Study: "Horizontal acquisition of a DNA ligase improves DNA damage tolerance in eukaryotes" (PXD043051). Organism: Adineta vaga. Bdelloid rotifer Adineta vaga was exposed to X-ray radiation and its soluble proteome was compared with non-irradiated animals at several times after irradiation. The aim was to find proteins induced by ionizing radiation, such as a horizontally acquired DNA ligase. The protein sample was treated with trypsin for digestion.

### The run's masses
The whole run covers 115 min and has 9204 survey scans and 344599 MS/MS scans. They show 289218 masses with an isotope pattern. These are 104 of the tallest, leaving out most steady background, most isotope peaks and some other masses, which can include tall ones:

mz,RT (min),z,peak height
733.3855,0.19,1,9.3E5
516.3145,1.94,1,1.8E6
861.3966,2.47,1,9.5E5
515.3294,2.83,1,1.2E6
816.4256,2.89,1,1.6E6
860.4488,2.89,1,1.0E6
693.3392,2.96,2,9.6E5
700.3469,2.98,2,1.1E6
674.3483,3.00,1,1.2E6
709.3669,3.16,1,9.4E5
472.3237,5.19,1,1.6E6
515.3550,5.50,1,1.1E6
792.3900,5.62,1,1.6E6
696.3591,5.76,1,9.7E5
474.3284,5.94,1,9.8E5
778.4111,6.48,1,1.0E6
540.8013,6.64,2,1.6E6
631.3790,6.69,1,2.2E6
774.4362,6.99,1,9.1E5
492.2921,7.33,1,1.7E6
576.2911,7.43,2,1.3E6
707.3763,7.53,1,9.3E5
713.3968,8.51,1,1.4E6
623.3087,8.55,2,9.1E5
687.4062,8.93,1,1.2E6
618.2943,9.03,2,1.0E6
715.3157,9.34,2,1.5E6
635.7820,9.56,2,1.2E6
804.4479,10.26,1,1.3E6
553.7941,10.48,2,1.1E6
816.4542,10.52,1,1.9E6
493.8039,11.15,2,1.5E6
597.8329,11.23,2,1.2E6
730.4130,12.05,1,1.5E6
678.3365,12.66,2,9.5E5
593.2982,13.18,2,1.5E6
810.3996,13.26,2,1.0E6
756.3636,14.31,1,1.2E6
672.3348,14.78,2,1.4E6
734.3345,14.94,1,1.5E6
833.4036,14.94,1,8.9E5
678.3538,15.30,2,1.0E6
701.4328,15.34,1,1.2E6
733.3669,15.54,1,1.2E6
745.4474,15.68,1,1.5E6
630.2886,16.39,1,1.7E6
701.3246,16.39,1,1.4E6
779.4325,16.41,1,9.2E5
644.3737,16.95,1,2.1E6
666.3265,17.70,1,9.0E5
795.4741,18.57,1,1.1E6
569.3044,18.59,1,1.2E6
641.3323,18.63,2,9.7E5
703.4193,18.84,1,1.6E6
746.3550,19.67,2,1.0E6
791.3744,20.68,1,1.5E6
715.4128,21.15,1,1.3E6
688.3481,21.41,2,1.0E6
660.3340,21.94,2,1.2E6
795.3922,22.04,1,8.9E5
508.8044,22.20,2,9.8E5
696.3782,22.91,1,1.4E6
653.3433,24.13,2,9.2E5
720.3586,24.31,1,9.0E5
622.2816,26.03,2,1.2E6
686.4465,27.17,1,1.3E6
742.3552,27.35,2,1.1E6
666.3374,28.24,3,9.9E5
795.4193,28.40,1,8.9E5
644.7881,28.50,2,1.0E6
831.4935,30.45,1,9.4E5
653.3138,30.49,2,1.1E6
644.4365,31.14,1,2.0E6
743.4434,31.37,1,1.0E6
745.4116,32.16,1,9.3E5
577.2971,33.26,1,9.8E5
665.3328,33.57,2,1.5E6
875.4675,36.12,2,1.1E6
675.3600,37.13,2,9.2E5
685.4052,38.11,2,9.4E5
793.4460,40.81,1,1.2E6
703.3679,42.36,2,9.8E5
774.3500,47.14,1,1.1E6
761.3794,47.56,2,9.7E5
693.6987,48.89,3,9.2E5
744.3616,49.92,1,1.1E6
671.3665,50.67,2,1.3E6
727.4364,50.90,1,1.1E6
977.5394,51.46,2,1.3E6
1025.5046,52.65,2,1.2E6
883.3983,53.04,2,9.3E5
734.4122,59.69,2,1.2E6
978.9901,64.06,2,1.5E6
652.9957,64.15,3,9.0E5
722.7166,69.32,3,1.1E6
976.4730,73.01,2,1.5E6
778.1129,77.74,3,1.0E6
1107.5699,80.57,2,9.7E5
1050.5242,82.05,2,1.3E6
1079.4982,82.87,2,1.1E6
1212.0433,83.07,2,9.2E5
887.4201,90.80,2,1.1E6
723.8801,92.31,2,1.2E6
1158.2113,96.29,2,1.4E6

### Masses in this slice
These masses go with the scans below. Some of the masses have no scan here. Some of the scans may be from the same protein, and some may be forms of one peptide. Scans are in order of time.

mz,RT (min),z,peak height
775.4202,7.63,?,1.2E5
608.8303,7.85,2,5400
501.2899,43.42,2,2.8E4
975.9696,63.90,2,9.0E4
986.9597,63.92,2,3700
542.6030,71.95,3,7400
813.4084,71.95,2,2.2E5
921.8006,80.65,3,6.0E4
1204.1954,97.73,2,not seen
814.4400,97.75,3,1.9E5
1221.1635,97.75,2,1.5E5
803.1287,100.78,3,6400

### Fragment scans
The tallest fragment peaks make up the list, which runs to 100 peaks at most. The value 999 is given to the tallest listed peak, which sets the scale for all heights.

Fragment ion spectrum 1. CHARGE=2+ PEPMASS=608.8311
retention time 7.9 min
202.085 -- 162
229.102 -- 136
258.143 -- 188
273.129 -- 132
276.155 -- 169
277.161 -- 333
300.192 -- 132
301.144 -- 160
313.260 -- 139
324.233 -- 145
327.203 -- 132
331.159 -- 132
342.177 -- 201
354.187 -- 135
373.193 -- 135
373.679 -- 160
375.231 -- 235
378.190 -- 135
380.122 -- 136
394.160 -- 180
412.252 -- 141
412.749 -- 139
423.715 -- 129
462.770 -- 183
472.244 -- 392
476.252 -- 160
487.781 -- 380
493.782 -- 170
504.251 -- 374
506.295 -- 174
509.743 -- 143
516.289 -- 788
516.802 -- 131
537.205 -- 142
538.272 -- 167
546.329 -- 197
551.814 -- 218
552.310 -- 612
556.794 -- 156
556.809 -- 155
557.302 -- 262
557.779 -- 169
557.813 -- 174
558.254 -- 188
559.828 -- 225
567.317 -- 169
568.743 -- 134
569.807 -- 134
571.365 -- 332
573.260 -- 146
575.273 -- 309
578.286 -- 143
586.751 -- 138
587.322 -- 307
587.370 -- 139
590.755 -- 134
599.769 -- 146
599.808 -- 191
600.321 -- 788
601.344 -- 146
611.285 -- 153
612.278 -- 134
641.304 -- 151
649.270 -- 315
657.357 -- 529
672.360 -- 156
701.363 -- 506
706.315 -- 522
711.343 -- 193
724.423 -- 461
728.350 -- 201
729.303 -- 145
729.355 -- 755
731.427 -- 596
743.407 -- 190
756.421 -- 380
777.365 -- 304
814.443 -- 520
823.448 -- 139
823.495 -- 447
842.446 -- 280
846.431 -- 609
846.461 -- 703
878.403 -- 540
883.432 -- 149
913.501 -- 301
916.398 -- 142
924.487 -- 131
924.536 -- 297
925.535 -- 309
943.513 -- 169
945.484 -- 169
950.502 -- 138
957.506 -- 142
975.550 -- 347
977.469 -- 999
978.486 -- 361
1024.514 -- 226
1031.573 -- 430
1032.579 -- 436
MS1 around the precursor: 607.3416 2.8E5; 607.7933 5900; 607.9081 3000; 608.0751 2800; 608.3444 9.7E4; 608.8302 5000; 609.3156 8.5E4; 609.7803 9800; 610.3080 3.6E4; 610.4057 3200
Fragment assignments: 276.155 -> y2 +EK; 375.231 -> y3 +V; 587.370 -> y5 +VI; 731.427 -> y7 +GS; 846.461 -> y8 +D; 487.781 -> y9 2+ +K; 1031.573 -> y10 +G; 516.289 -> y10 2+; 551.814 -> y11 2+ +A; 729.355 -> b8; 842.446 -> b9 +I; 258.143 -> y2-H2O; 957.506 -> y9-NH3; 612.278 -> b7-H2O; 711.343 -> b8-H2O; 924.487 -> b10-NH3; 701.363 -> a8; 814.443 -> a9; 600.321 -> parent-NH3 2+; 300.192 -> SVI internal; 1032.579 -> y10 isotope
First choice: NAGKDGSVIVEK, firm

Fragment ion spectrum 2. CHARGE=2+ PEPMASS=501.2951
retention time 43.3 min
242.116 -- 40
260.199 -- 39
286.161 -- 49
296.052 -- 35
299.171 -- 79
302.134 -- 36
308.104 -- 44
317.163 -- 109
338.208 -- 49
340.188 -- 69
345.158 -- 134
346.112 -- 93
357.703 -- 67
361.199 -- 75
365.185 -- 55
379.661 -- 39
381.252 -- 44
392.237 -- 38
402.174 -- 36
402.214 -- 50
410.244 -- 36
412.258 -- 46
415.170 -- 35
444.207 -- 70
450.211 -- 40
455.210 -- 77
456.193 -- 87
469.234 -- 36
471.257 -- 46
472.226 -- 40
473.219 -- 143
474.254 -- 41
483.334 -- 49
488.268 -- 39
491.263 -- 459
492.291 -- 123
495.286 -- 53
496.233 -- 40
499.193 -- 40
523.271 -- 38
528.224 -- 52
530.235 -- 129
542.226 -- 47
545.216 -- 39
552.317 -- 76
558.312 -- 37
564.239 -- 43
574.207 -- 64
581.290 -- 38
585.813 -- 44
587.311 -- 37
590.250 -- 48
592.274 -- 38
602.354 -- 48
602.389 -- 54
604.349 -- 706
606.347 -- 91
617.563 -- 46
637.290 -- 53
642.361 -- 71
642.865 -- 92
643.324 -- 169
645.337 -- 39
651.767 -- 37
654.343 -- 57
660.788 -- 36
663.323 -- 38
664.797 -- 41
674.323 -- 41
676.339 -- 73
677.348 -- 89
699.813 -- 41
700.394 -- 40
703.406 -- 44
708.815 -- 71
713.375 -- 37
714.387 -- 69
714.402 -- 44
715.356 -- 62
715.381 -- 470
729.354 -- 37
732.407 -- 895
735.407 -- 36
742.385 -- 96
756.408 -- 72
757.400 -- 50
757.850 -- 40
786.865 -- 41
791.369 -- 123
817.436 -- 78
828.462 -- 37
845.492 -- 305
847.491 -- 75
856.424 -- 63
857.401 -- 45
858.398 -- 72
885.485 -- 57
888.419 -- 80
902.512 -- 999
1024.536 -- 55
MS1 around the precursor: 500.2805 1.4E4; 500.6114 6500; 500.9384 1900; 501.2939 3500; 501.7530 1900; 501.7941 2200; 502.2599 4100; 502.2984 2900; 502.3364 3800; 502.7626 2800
Fragment assignments: 260.199 -> y2 +IK; 491.263 -> y4 +C[Carbamidomethyl]A; 604.349 -> y5 +I; 732.407 -> y6 +Q; 845.492 -> y7 +L; 902.512 -> y8 +G; 742.385 -> b7; 715.381 -> y6-NH3; 828.462 -> y7-NH3; 885.485 -> y8-NH3; 714.402 -> a7; 492.291 -> parent-H2O 2+; 299.171 -> GLQ internal; 345.158 -> IC[Carbamidomethyl]A internal; 412.258 -> GLQI internal; 473.219 -> QIC[Carbamidomethyl]A internal
First choice: VGLQIC[Carbamidomethyl]AIK, firm

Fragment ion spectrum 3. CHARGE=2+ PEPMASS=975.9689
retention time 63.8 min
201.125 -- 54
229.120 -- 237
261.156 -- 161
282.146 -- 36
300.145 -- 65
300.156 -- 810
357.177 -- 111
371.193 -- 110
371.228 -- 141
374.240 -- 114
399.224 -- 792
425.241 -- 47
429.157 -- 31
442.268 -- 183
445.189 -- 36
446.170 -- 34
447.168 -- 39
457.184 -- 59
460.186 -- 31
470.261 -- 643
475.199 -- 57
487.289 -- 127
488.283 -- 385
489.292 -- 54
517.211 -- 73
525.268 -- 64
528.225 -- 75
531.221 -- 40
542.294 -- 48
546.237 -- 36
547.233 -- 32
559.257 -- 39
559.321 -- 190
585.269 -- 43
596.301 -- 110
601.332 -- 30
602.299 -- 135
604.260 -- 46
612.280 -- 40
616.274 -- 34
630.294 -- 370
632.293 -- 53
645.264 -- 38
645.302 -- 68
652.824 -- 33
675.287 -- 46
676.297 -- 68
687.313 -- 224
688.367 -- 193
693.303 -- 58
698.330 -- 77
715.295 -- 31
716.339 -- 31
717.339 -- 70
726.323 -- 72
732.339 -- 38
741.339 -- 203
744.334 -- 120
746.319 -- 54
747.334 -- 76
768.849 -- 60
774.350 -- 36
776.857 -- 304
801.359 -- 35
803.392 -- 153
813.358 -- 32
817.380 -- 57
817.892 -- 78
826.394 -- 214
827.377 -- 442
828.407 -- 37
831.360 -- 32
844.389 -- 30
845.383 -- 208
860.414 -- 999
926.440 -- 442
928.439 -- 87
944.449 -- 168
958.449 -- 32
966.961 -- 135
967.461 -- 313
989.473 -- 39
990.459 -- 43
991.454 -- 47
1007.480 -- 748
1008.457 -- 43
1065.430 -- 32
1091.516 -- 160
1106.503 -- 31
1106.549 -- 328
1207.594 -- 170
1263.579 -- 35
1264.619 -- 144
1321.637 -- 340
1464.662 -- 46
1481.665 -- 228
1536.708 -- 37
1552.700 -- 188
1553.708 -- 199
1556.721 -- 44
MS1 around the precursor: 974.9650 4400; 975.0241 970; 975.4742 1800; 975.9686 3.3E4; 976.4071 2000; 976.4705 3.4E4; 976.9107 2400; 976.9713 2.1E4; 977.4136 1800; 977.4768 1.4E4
Fragment assignments: 261.156 -> y2 +NK; 374.240 -> y3 +L; 488.283 -> y4 +N; 559.321 -> y5 +A; 688.367 -> y6 +E; 803.392 -> y7 +D; 860.414 -> y8 +G; 1007.480 -> y9 +F; 1106.549 -> y10 +V; 1207.594 -> y11 +T; 1264.619 -> y12 +G; 1321.637 -> y13 +G; 1481.665 -> y14 +C[Carbamidomethyl]; 741.339 -> y14 2+; 1552.700 -> y15 +A; 776.857 -> y15 2+; 826.394 -> y16 2+ +V; 229.120 -> b2 +DI; 300.156 -> b3 +A; 399.224 -> b4 +V; 470.261 -> b5 +A; 630.294 -> b6 +C[Carbamidomethyl]; 687.313 -> b7 +G; 744.334 -> b8 +G; 845.383 -> b9 +T; 944.449 -> b10 +V; 1091.516 -> b11 +F; 1263.579 -> b13 +GD; 542.294 -> y5-NH3; 989.473 -> y9-H2O; 990.459 -> y9-NH3; 732.339 -> y14-H2O 2+; 817.380 -> y16-H2O 2+; 282.146 -> b3-H2O; 612.280 -> b6-H2O; 726.323 -> b8-H2O; 827.377 -> b9-H2O; 926.440 -> b10-H2O; 201.125 -> a2; 371.228 -> a4; 442.268 -> a5; 602.299 -> a6; 716.339 -> a8; 966.961 -> parent-H2O 2+; 967.461 -> parent-NH3 2+; 991.454 -> y9-NH3 isotope; 1553.708 -> y15 isotope
First choice: DIAVAC[Carbamidomethyl]GGTVFGDEANLNK, firm

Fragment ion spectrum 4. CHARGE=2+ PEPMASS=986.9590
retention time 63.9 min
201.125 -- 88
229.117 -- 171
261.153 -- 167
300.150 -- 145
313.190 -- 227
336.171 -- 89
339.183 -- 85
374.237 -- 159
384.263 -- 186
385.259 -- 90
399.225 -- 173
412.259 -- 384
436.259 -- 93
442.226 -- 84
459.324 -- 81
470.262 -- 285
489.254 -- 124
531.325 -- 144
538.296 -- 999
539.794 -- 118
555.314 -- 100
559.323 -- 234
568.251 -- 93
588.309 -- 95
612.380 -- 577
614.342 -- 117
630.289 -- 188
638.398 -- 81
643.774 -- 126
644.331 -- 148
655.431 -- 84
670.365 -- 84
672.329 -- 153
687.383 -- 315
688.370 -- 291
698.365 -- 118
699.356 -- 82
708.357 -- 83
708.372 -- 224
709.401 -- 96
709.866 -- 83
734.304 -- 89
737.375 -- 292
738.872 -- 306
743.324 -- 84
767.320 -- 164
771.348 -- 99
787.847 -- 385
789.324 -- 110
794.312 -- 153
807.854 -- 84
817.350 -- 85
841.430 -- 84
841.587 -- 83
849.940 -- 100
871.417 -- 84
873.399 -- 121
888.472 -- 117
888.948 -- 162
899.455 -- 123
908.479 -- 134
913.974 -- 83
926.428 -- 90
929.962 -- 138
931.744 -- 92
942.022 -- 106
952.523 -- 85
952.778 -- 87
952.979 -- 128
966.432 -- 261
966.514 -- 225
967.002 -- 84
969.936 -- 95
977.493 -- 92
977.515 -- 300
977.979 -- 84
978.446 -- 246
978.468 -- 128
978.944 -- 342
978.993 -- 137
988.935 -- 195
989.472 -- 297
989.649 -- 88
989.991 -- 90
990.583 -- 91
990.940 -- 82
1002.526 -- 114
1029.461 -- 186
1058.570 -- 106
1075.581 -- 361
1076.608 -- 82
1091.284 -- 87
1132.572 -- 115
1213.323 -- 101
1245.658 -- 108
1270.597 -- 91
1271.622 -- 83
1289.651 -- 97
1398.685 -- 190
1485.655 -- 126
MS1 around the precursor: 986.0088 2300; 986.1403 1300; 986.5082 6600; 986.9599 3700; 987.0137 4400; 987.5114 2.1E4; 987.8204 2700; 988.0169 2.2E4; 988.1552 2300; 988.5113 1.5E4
Relative to scan 3, this peptide measures about 21.98 Da heavier. The peaks in common include scan 3's b3, b4, b5, b6, y2, y3, y5 and y6. Moved by the same mass, divided by the ion's charge: scan 3's y9 to 1029.461, y15 2+ to 787.847.
Fragment assignments: 261.153 -> y2 +NK; 374.237 -> y3 +L; 559.323 -> y5 +AN; 688.370 -> y6 +E; 1029.461 -> y9 +FGD[Cation:Na]; 787.847 -> y15 2+; 229.117 -> b2 +DI; 300.150 -> b3 +A; 399.225 -> b4 +V; 470.262 -> b5 +A; 630.289 -> b6 +C[Carbamidomethyl]; 1485.655 -> b15; 670.365 -> y6-H2O; 743.324 -> y14-H2O 2+; 926.428 -> b10-H2O; 201.125 -> a2; 978.446 -> parent-NH3 2+; 978.944 -> parent-NH3 2+ isotope
First choice: DIAVAC[Carbamidomethyl]GGTVFGDEANLNK plus a sodium ion in place of a proton (+21.982 Da), site not determined, good

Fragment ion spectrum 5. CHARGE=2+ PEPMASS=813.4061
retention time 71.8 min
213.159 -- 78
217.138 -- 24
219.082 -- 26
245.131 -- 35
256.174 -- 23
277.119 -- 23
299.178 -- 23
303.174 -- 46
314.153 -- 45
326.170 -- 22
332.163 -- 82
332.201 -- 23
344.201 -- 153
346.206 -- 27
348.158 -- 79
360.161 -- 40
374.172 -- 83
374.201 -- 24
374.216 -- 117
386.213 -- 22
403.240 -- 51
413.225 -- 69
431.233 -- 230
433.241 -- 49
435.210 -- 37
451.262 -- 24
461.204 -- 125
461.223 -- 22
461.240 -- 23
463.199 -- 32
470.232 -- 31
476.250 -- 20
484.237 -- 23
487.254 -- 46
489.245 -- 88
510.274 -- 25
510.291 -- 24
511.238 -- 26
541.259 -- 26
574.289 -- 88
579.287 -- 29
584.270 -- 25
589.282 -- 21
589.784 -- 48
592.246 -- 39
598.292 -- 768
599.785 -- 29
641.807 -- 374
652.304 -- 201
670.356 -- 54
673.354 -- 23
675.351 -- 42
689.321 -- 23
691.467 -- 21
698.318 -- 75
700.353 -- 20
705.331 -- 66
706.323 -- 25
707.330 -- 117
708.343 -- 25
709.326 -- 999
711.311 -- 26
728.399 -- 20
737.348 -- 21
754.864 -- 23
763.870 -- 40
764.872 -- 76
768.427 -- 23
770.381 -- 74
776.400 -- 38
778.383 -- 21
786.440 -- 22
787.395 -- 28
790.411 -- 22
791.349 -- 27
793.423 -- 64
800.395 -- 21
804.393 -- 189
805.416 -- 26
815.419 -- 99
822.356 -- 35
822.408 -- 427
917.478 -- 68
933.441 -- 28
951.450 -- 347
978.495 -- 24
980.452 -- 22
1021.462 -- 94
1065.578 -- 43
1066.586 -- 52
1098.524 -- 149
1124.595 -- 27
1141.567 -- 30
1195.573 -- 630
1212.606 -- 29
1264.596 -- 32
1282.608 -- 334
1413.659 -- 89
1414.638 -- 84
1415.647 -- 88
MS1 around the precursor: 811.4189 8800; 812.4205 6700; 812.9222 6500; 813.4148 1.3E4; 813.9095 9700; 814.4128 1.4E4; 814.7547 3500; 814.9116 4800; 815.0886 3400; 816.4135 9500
Fragment assignments: 303.174 -> y2 +QR; 374.216 -> y3 +A; 489.245 -> y4 +D; 652.304 -> y5 +Y; 709.326 -> y6 +G; 822.408 -> y7 +I; 951.450 -> y8 +E; 1098.524 -> y9 +F; 1195.573 -> y10 +P; 598.292 -> y10 2+; 1282.608 -> y11 +S; 641.807 -> y11 2+; 1413.659 -> y12 +M; 707.330 -> y12 2+; 763.870 -> y13 2+ +L; 213.159 -> b2 +VL; 344.201 -> b3 +M; 431.233 -> b4 +S; 675.351 -> b6 +PF; 804.393 -> b7 +E; 917.478 -> b8 +I; 933.441 -> y8-H2O; 541.259 -> y9-NH3 2+; 589.282 -> y10-H2O 2+; 589.784 -> y10-NH3 2+; 1264.596 -> y11-H2O; 698.318 -> y12-H2O 2+; 754.864 -> y13-H2O 2+; 413.225 -> b4-H2O; 510.274 -> b5-H2O; 403.240 -> a4; 776.400 -> a7; 217.138 -> LM-CO internal; 245.131 -> LM internal; 277.119 -> FE internal; 314.153 -> LMS-H2O internal; 332.163 -> LMS internal; 374.172 -> PFE internal; 461.204 -> SPFE internal; 463.199 -> MSPF internal; 487.254 -> PFEI internal
First choice: VLMSPFEIGYDAQR, firm

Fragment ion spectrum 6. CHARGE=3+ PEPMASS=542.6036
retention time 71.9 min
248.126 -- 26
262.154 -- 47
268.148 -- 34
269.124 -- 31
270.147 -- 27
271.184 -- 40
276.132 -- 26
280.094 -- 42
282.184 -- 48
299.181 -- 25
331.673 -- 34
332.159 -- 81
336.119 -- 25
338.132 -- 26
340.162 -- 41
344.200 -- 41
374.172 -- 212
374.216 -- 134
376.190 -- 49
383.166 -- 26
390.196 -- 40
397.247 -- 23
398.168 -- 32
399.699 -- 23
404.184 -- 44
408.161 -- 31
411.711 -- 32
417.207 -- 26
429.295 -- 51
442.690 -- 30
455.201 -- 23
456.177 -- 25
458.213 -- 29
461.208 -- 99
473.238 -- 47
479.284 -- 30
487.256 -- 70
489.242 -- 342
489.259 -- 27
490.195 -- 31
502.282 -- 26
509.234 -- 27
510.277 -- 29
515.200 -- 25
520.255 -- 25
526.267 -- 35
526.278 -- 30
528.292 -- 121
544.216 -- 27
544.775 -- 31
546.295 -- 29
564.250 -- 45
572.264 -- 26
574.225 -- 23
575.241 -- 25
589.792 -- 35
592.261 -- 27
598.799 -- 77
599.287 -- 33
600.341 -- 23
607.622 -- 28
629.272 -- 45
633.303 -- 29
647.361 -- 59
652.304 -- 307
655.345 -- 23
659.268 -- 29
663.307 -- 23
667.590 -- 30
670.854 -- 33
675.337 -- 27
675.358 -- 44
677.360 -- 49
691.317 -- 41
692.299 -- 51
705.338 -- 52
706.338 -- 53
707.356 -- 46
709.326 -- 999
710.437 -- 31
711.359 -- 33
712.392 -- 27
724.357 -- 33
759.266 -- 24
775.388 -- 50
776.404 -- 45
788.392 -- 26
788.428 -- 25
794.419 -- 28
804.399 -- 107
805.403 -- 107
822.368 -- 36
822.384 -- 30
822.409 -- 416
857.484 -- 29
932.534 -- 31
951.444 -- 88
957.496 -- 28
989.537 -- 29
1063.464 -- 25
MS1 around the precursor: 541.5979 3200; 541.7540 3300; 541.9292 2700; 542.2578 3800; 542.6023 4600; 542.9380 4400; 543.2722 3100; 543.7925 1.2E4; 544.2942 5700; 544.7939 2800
Same neutral mass as scan 5, at another charge and at about the same time. Recurring here: that scan's b6, b7, y3, y4, y5, y6, y7 and y8.
Fragment assignments: 374.216 -> y3 +AQR; 489.242 -> y4 +D; 652.304 -> y5 +Y; 709.326 -> y6 +G; 822.409 -> y7 +I; 411.711 -> y7 2+; 951.444 -> y8 +E; 344.200 -> b3 +VLM; 528.292 -> b5 +SP; 675.358 -> b6 +F; 804.399 -> b7 +E; 691.317 -> y6-H2O; 692.299 -> y6-NH3; 633.303 -> y11-NH3 2+; 510.277 -> b5-H2O; 647.361 -> a6; 776.404 -> a7; 332.159 -> SPF internal; 336.119 -> GYD internal; 374.172 -> PFE internal; 487.256 -> PFEI internal; 805.403 -> b7 isotope
First choice: VLMSPFEIGYDAQR, firm

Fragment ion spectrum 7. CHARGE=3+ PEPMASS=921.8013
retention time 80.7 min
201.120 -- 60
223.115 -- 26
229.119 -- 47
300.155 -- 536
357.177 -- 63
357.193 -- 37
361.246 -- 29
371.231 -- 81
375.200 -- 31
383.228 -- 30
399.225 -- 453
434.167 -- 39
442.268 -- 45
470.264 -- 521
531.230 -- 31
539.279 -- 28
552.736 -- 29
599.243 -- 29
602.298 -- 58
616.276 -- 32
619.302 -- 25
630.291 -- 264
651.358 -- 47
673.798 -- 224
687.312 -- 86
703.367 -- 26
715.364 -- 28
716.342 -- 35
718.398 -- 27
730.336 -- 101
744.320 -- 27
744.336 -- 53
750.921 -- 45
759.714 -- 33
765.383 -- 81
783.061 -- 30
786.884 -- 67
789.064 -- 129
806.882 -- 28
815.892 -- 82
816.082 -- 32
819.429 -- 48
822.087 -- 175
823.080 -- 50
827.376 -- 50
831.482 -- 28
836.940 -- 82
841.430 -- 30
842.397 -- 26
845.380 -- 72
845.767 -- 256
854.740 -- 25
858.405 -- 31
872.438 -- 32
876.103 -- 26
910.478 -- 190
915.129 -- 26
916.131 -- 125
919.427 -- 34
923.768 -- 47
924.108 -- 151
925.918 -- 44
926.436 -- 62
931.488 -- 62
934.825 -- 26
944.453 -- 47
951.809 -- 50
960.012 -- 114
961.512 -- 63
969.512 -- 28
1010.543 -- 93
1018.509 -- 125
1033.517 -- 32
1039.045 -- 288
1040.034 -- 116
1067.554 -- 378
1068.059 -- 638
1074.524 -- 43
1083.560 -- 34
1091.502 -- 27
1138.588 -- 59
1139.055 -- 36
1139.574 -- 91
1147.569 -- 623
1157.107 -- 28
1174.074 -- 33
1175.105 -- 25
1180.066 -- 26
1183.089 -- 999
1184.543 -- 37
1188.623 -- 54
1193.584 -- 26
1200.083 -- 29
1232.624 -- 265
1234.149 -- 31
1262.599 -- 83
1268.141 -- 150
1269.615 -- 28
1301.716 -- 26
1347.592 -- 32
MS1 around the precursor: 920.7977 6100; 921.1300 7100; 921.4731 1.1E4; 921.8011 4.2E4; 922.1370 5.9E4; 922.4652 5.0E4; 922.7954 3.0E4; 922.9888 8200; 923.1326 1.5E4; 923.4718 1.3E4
Relative to scan 3, the neutral mass is about 812.46 Da heavier. The peaks in common include that scan's b3, b4, b5, b6, b7, b8, b9 and b10. Moved by the same mass, divided by the ion's charge: scan 3's y14 2+ to 1147.569 (y21 2+ here), y15 2+ to 1183.089 (y22 2+ here), y16 2+ to 1232.624 (y23 2+ here).
Fragment assignments: 718.398 -> y6; 831.482 -> y7 +L; 750.921 -> y13 2+; 836.940 -> y15 2+ +GD; 910.478 -> y16 2+ +F; 960.012 -> y17 2+ +V; 1010.543 -> y18 2+ +T; 1039.045 -> y19 2+ +G; 1067.554 -> y20 2+ +G; 1147.569 -> y21 2+ +C[Carbamidomethyl]; 1183.089 -> y22 2+ +A; 1232.624 -> y23 2+ +V; 822.087 -> y23 3+; 1268.141 -> y24 2+ +A; 845.767 -> y24 3+; 229.119 -> b2 +DI; 300.155 -> b3 +A; 399.225 -> b4 +V; 470.264 -> b5 +A; 630.291 -> b6 +C[Carbamidomethyl]; 687.312 -> b7 +G; 744.336 -> b8 +G; 845.380 -> b9 +T; 944.453 -> b10 +V; 1139.055 -> y21-NH3 2+; 1174.074 -> y22-H2O 2+; 827.376 -> b9-H2O; 926.436 -> b10-H2O; 1200.083 -> b23-H2O 2+; 201.120 -> a2; 371.231 -> a4; 442.268 -> a5; 602.298 -> a6; 716.342 -> a8; 916.131 -> parent-NH3 3+; 1068.059 -> y20 2+ isotope
First choice: DIAVAC[Carbamidomethyl]GGTVFGDEANLNKLEEITVK, firm

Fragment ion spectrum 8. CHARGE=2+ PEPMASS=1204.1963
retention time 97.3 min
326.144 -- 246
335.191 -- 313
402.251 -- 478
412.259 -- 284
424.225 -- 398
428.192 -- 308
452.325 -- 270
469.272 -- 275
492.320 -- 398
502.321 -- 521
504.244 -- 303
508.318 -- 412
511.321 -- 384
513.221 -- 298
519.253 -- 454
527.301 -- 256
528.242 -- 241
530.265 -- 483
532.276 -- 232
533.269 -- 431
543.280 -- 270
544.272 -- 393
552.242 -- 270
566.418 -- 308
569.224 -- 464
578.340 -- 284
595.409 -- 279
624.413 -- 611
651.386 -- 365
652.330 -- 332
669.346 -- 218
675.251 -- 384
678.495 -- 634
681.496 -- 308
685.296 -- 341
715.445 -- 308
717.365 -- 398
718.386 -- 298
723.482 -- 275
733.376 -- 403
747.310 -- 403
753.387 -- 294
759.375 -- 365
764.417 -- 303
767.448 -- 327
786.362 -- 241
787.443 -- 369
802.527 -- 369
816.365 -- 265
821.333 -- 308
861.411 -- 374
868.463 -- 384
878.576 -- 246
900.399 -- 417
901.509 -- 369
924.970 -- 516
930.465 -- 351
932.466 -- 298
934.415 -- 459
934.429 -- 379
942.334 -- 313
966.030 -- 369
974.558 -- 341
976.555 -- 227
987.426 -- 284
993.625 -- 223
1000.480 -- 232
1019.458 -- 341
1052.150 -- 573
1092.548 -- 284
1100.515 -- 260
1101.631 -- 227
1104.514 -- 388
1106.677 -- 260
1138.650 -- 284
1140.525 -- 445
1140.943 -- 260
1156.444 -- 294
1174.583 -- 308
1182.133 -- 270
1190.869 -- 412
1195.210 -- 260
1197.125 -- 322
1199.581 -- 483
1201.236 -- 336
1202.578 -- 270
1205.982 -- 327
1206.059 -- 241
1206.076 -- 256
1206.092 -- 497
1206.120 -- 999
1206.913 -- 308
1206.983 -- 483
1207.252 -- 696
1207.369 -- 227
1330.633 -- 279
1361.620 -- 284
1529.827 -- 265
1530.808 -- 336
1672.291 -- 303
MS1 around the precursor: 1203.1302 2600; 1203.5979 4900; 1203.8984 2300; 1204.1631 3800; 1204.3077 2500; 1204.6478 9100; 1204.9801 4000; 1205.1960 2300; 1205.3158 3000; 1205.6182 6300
Fragment assignments: 402.251 -> y3 +LNR; 715.445 -> y6 +TLV; 1529.827 -> y14; 452.325 -> b4; 678.495 -> b6 +II; 878.576 -> b8 +AE; 1106.677 -> b10 +DI; 787.443 -> b15-H2O 2+
First choice: KPLLIIAEDIDGEALTTLVLNR, speculative / KPLLIIAEDIDGEALTTLVINR, speculative / PKLLIIAEDIDGEALTTLVLNR, speculative

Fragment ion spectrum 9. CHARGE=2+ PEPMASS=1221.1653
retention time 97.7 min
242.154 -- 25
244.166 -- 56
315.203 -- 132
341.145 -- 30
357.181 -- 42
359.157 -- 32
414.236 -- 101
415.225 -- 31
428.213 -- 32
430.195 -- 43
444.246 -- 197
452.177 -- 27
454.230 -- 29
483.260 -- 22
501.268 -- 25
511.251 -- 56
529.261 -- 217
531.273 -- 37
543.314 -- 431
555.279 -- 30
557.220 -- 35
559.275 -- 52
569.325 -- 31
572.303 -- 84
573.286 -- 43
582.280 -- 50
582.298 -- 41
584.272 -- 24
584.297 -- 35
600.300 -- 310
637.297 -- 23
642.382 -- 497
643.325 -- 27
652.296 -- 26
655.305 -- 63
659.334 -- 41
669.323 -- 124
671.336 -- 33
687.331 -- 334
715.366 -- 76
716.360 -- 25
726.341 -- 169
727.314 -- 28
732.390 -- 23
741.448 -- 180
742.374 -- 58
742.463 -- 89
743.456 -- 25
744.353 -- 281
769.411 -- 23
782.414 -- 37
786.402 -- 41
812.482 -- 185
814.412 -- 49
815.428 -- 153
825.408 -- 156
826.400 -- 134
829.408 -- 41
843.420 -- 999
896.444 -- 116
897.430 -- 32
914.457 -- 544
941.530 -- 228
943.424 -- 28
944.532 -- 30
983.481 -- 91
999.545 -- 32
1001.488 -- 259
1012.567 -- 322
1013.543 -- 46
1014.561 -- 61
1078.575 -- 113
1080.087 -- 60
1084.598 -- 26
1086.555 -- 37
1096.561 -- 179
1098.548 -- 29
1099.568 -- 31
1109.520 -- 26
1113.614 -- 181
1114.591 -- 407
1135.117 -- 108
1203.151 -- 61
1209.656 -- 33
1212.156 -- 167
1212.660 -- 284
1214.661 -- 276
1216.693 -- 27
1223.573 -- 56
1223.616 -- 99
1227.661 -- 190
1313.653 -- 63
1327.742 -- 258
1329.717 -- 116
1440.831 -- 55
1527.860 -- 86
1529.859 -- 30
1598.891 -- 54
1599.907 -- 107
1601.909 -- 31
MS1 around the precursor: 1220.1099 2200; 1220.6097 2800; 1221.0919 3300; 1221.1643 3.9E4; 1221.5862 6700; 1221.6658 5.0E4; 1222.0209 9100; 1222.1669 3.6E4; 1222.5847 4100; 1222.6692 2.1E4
Fragment assignments: 244.166 -> y2 +PK; 315.203 -> y3 +A; 444.246 -> y4 +E; 543.314 -> y5 +V; 642.382 -> y6 +V; 741.448 -> y7 +V; 812.482 -> y8 +A; 941.530 -> y9 +E; 1012.567 -> y10 +A; 1113.614 -> y11 +T; 1214.661 -> y12 +T; 1327.742 -> y13 +L; 1440.831 -> y14 +L; 1527.860 -> y15 +S; 1598.891 -> y16 +A; 1078.575 -> y22 2+; 1135.117 -> y23 2+ +L; 414.236 -> b4; 529.261 -> b5 +D; 600.300 -> b6 +A; 687.331 -> b7 +S; 744.353 -> b8 +G; 843.420 -> b9 +V; 914.457 -> b10 +A; 1001.488 -> b11 +S; 1227.661 -> b13 +LL; 511.251 -> b5-H2O; 669.323 -> b7-H2O; 726.341 -> b8-H2O; 825.408 -> b9-H2O; 826.400 -> b9-NH3; 896.444 -> b10-H2O; 897.430 -> b10-NH3; 983.481 -> b11-H2O; 1096.561 -> b12-H2O; 1209.656 -> b13-H2O; 501.268 -> a5; 572.303 -> a6; 659.334 -> a7; 716.360 -> a8; 815.428 -> a9; 1212.156 -> parent-H2O 2+; 428.213 -> ALQD internal; 1212.660 -> parent-H2O 2+ isotope
First choice: TALQDASGVASLLTTAEAVVVEAPK, firm

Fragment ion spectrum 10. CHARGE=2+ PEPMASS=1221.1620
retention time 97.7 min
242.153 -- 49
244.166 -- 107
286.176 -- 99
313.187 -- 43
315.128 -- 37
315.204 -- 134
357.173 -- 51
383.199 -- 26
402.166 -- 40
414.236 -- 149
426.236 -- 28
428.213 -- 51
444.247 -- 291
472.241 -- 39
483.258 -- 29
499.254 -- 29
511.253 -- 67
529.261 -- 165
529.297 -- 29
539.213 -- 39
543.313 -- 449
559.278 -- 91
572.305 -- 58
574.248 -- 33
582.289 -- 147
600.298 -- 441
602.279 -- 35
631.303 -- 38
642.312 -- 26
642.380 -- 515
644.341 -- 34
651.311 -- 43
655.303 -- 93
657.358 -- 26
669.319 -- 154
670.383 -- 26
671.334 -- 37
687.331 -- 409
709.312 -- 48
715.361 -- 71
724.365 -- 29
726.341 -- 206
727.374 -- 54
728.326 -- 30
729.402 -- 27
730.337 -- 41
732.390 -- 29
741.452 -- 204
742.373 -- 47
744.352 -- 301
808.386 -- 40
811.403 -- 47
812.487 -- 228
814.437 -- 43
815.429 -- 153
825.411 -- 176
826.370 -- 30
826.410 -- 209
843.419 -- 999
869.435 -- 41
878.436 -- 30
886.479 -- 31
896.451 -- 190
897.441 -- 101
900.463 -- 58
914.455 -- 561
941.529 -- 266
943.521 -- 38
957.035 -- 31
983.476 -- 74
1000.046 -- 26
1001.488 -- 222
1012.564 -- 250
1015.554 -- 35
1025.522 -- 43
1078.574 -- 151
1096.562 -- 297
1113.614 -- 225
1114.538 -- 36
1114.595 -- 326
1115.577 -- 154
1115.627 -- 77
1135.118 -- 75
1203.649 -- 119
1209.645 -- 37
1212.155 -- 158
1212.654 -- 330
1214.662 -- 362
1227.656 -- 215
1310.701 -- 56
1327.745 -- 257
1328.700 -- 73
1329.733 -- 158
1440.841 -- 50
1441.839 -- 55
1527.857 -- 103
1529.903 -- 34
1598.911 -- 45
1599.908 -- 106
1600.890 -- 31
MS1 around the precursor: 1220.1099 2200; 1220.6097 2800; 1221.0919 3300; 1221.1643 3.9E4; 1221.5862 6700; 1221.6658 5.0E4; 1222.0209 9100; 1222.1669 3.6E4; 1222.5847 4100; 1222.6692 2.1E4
The same precursor as scan 9 and at about the same time. The peaks in common include scan 9's y11, y12, y13, y14, y15, y16, y22 2+ and y23 2+.
Fragment assignments: 244.166 -> y2 +PK; 315.204 -> y3 +A; 444.247 -> y4 +E; 543.313 -> y5 +V; 642.380 -> y6 +V; 741.452 -> y7 +V; 812.487 -> y8 +A; 941.529 -> y9 +E; 1012.564 -> y10 +A; 1113.614 -> y11 +T; 1214.662 -> y12 +T; 1327.745 -> y13 +L; 1440.841 -> y14 +L; 1527.857 -> y15 +S; 1598.911 -> y16 +A; 957.035 -> y20 2+; 1078.574 -> y22 2+ +QD; 1135.118 -> y23 2+ +L; 286.176 -> b3 +TAL; 414.236 -> b4 +Q; 529.261 -> b5 +D; 600.298 -> b6 +A; 687.331 -> b7 +S; 744.352 -> b8 +G; 843.419 -> b9 +V; 914.455 -> b10 +A; 1001.488 -> b11 +S; 1227.656 -> b13 +LL; 1328.700 -> b14 +T; 426.236 -> y4-H2O; 511.253 -> b5-H2O; 582.289 -> b6-H2O; 669.319 -> b7-H2O; 726.341 -> b8-H2O; 825.411 -> b9-H2O; 896.451 -> b10-H2O; 983.476 -> b11-H2O; 1096.562 -> b12-H2O; 1209.645 -> b13-H2O; 1310.701 -> b14-H2O; 572.305 -> a6; 815.429 -> a9; 1212.155 -> parent-H2O 2+; 1212.654 -> parent-NH3 2+; 313.187 -> ALQ internal; 315.128 -> QDA internal; 428.213 -> ALQD internal; 1441.839 -> y14 isotope
First choice: TALQDASGVASLLTTAEAVVVEAPK, firm

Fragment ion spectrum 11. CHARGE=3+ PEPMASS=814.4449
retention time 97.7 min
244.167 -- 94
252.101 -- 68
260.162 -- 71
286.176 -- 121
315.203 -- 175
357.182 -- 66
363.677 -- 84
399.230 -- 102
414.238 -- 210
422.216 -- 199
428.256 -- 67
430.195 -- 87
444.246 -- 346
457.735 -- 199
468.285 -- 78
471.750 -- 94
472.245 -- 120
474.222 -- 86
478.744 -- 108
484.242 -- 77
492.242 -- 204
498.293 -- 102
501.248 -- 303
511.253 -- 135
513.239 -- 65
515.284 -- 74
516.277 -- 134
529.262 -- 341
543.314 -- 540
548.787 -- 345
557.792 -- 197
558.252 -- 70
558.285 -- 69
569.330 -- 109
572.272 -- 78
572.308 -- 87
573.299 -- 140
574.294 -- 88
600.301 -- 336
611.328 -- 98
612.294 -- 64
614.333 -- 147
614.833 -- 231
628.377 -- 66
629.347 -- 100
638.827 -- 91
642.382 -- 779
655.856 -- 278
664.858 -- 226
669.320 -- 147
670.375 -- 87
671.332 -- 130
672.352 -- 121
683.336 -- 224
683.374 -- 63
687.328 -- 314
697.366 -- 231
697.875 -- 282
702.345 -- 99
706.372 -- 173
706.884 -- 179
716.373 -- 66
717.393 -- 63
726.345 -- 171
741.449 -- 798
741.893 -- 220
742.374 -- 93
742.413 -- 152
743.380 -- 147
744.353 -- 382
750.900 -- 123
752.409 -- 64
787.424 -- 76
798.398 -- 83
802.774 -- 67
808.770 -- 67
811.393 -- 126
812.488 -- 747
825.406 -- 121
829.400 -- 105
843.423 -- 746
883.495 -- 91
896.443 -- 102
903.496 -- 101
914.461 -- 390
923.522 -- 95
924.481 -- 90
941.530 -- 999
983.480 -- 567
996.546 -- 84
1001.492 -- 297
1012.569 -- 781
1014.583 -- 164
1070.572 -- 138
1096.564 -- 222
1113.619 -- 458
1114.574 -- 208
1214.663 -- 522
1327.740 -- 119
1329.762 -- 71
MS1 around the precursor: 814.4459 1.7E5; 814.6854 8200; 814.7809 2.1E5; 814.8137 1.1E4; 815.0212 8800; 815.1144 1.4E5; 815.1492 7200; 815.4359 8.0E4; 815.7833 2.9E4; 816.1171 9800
Same neutral mass as scan 9, at another charge and at about the same time. Recurring here: that scan's y6, y7, y8, y9, y10, y11, y12 and y13.
Fragment assignments: 244.167 -> y2 +PK; 315.203 -> y3 +A; 444.246 -> y4 +E; 543.314 -> y5 +V; 642.382 -> y6 +V; 741.449 -> y7 +V; 812.488 -> y8 +A; 941.530 -> y9 +E; 1012.569 -> y10 +A; 1113.619 -> y11 +T; 1214.663 -> y12 +T; 1327.740 -> y13 +L; 286.176 -> b3 +TAL; 414.238 -> b4 +Q; 529.262 -> b5 +D; 600.301 -> b6 +A; 687.328 -> b7 +S; 744.353 -> b8 +G; 843.423 -> b9 +V; 914.461 -> b10 +A; 1001.492 -> b11 +S; 1114.574 -> b12 +L; 923.522 -> y9-H2O; 511.253 -> b5-H2O; 669.320 -> b7-H2O; 726.345 -> b8-H2O; 825.406 -> b9-H2O; 896.443 -> b10-H2O; 983.480 -> b11-H2O; 1096.564 -> b12-H2O; 572.308 -> a6; 808.770 -> parent-NH3 3+
First choice: TALQDASGVASLLTTAEAVVVEAPK, firm

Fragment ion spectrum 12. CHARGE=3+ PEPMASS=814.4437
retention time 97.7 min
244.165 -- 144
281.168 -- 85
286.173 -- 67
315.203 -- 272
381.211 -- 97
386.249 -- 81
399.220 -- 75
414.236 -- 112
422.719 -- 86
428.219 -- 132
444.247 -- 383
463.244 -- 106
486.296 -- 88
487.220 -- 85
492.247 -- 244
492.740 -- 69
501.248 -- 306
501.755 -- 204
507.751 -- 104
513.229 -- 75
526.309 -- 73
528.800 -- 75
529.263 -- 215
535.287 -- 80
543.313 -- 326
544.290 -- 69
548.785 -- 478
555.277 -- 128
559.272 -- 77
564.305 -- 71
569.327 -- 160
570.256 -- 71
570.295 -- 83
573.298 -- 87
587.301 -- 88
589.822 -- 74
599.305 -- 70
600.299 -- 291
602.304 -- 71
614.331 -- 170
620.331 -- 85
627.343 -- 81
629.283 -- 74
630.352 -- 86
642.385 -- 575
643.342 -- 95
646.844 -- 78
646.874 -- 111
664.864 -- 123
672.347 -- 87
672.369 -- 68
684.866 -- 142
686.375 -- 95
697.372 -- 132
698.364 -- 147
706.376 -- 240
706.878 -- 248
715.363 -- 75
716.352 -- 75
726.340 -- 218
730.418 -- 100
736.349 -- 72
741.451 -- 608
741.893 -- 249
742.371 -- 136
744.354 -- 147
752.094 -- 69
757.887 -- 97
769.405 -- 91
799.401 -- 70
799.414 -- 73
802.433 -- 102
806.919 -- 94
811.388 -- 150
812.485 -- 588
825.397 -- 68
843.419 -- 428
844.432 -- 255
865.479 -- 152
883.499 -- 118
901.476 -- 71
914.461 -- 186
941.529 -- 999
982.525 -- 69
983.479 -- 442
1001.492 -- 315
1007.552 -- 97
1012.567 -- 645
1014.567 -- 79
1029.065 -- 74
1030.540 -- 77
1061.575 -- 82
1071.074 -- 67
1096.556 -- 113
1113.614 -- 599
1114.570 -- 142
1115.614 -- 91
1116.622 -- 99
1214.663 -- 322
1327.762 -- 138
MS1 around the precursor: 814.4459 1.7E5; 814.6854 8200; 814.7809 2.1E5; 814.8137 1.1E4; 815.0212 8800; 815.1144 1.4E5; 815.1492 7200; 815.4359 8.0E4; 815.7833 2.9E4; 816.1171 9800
Same neutral mass as scan 10, in a different charge state and at about the same time. Shared peaks include that scan's y6, y7, y8, y9, y10, y11, y12 and y13.
Fragment assignments: 244.165 -> y2 +PK; 315.203 -> y3 +A; 444.247 -> y4 +E; 543.313 -> y5 +V; 642.385 -> y6 +V; 741.451 -> y7 +V; 812.485 -> y8 +A; 941.529 -> y9 +E; 1012.567 -> y10 +A; 1113.614 -> y11 +T; 1214.663 -> y12 +T; 1327.762 -> y13 +L; 286.173 -> b3 +TAL; 414.236 -> b4 +Q; 529.263 -> b5 +D; 600.299 -> b6 +A; 744.354 -> b8 +SG; 843.419 -> b9 +V; 914.461 -> b10 +A; 1001.492 -> b11 +S; 1114.570 -> b12 +L; 726.340 -> b8-H2O; 825.397 -> b9-H2O; 983.479 -> b11-H2O; 1096.556 -> b12-H2O
First choice: TALQDASGVASLLTTAEAVVVEAPK, firm

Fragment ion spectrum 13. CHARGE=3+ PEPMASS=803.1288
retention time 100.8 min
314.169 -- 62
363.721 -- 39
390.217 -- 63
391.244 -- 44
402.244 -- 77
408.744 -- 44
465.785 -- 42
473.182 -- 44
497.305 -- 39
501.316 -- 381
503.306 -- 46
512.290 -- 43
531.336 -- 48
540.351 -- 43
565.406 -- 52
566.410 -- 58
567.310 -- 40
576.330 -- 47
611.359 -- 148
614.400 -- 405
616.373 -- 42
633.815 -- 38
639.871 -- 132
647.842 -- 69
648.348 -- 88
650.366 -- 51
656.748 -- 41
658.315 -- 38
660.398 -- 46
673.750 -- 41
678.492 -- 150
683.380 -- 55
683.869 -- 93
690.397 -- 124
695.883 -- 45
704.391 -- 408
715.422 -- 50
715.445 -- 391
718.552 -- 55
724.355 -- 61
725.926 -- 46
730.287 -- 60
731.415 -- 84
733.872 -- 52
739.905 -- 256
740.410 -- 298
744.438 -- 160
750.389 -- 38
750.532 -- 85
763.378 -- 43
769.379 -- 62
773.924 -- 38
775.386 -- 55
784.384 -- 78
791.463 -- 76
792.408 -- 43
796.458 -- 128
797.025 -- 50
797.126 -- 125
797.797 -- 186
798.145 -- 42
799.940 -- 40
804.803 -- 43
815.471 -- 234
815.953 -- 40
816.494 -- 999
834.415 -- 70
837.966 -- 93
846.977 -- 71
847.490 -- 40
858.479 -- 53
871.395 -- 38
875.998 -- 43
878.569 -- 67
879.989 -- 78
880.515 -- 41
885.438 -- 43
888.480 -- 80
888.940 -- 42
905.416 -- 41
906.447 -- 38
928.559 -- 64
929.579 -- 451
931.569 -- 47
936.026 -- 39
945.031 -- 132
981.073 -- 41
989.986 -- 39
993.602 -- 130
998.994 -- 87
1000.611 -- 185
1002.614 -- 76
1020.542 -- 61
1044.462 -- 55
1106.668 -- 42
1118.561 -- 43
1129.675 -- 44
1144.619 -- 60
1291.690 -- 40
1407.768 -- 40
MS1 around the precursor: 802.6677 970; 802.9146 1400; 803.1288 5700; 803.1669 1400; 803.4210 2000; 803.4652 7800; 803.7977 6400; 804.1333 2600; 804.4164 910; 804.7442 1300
Fragment assignments: 402.244 -> y3 +LNR; 501.316 -> y4 +V; 614.400 -> y5 +L; 715.445 -> y6 +T; 816.494 -> y7 +T; 408.744 -> y7 2+; 929.579 -> y8 +L; 1000.611 -> y9 +A; 1129.675 -> y10 +E; 565.406 -> b5; 678.492 -> b6 +I; 878.569 -> b8 +AE; 993.602 -> b9 +D; 497.305 -> b9 2+; 1106.668 -> b10 +I; 611.359 -> b11 2+ +D; 639.871 -> b12 2+ +G; 1407.768 -> b13 +E; 704.391 -> b13 2+; 739.905 -> b14 2+ +A; 796.458 -> b15 2+ +L; 846.977 -> b16 2+ +T; 695.883 -> b13-NH3 2+; 837.966 -> b16-H2O 2+; 888.480 -> b17-H2O 2+; 945.031 -> b18-H2O 2+; 797.126 -> parent-H2O 3+; 314.169 -> IAE internal; 740.410 -> b14 2+ isotope
First choice: KPLLIIAEDIDGEALTTLVLNR, tentative / KPLLIIAEDIDGEALTTLVINR, tentative

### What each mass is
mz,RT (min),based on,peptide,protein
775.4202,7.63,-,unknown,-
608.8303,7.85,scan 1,NAGKDGSVIVEK,Heat shock protein 60 (A0A814CMJ6)
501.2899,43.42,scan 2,VGLQIC[Carbamidomethyl]AIK,Heat shock protein 60 (A0A814CMJ6)
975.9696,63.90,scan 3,DIAVAC[Carbamidomethyl]GGTVFGDEANLNK,Heat shock protein 60 (A0A814CMJ6)
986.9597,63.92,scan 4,"DIAVAC[Carbamidomethyl]GGTVFGDEANLNK, carrying a sodium ion in place of a proton (+21.982 Da) at an undetermined site",Heat shock protein 60 (A0A814CMJ6)
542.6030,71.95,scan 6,VLMSPFEIGYDAQR,Heat shock protein 60 (A0A814CMJ6)
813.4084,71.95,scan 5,VLMSPFEIGYDAQR,Heat shock protein 60 (A0A814CMJ6)
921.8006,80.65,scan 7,DIAVAC[Carbamidomethyl]GGTVFGDEANLNKLEEITVK,Heat shock protein 60 (A0A814CMJ6)
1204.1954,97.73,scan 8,KPLLIIAEDIDGEALTTLVLNR (only a guess),"Heat shock protein 60 (A0A814CMJ6), if the peptide is right"
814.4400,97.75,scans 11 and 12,TALQDASGVASLLTTAEAVVVEAPK,Heat shock protein 60 (A0A814CMJ6)
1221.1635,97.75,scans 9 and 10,TALQDASGVASLLTTAEAVVVEAPK,Heat shock protein 60 (A0A814CMJ6)
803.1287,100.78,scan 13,KPLLIIAEDIDGEALTTLVLNR (I or L uncertain),Heat shock protein 60 (A0A814CMJ6)

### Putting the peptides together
- Scans 1, 2, 3, 4, 5, 6, 7, 9, 10, 11, 12 and 13: 7 peptides of Heat shock protein 60 (EDS130_LOCUS11884, A0A814CMJ6, Adineta ricciae). These scans cover residues 310-331, 334-342, 356-381, 524-549 and 569-593 of its 622 residues. Scan 8 may belong here too.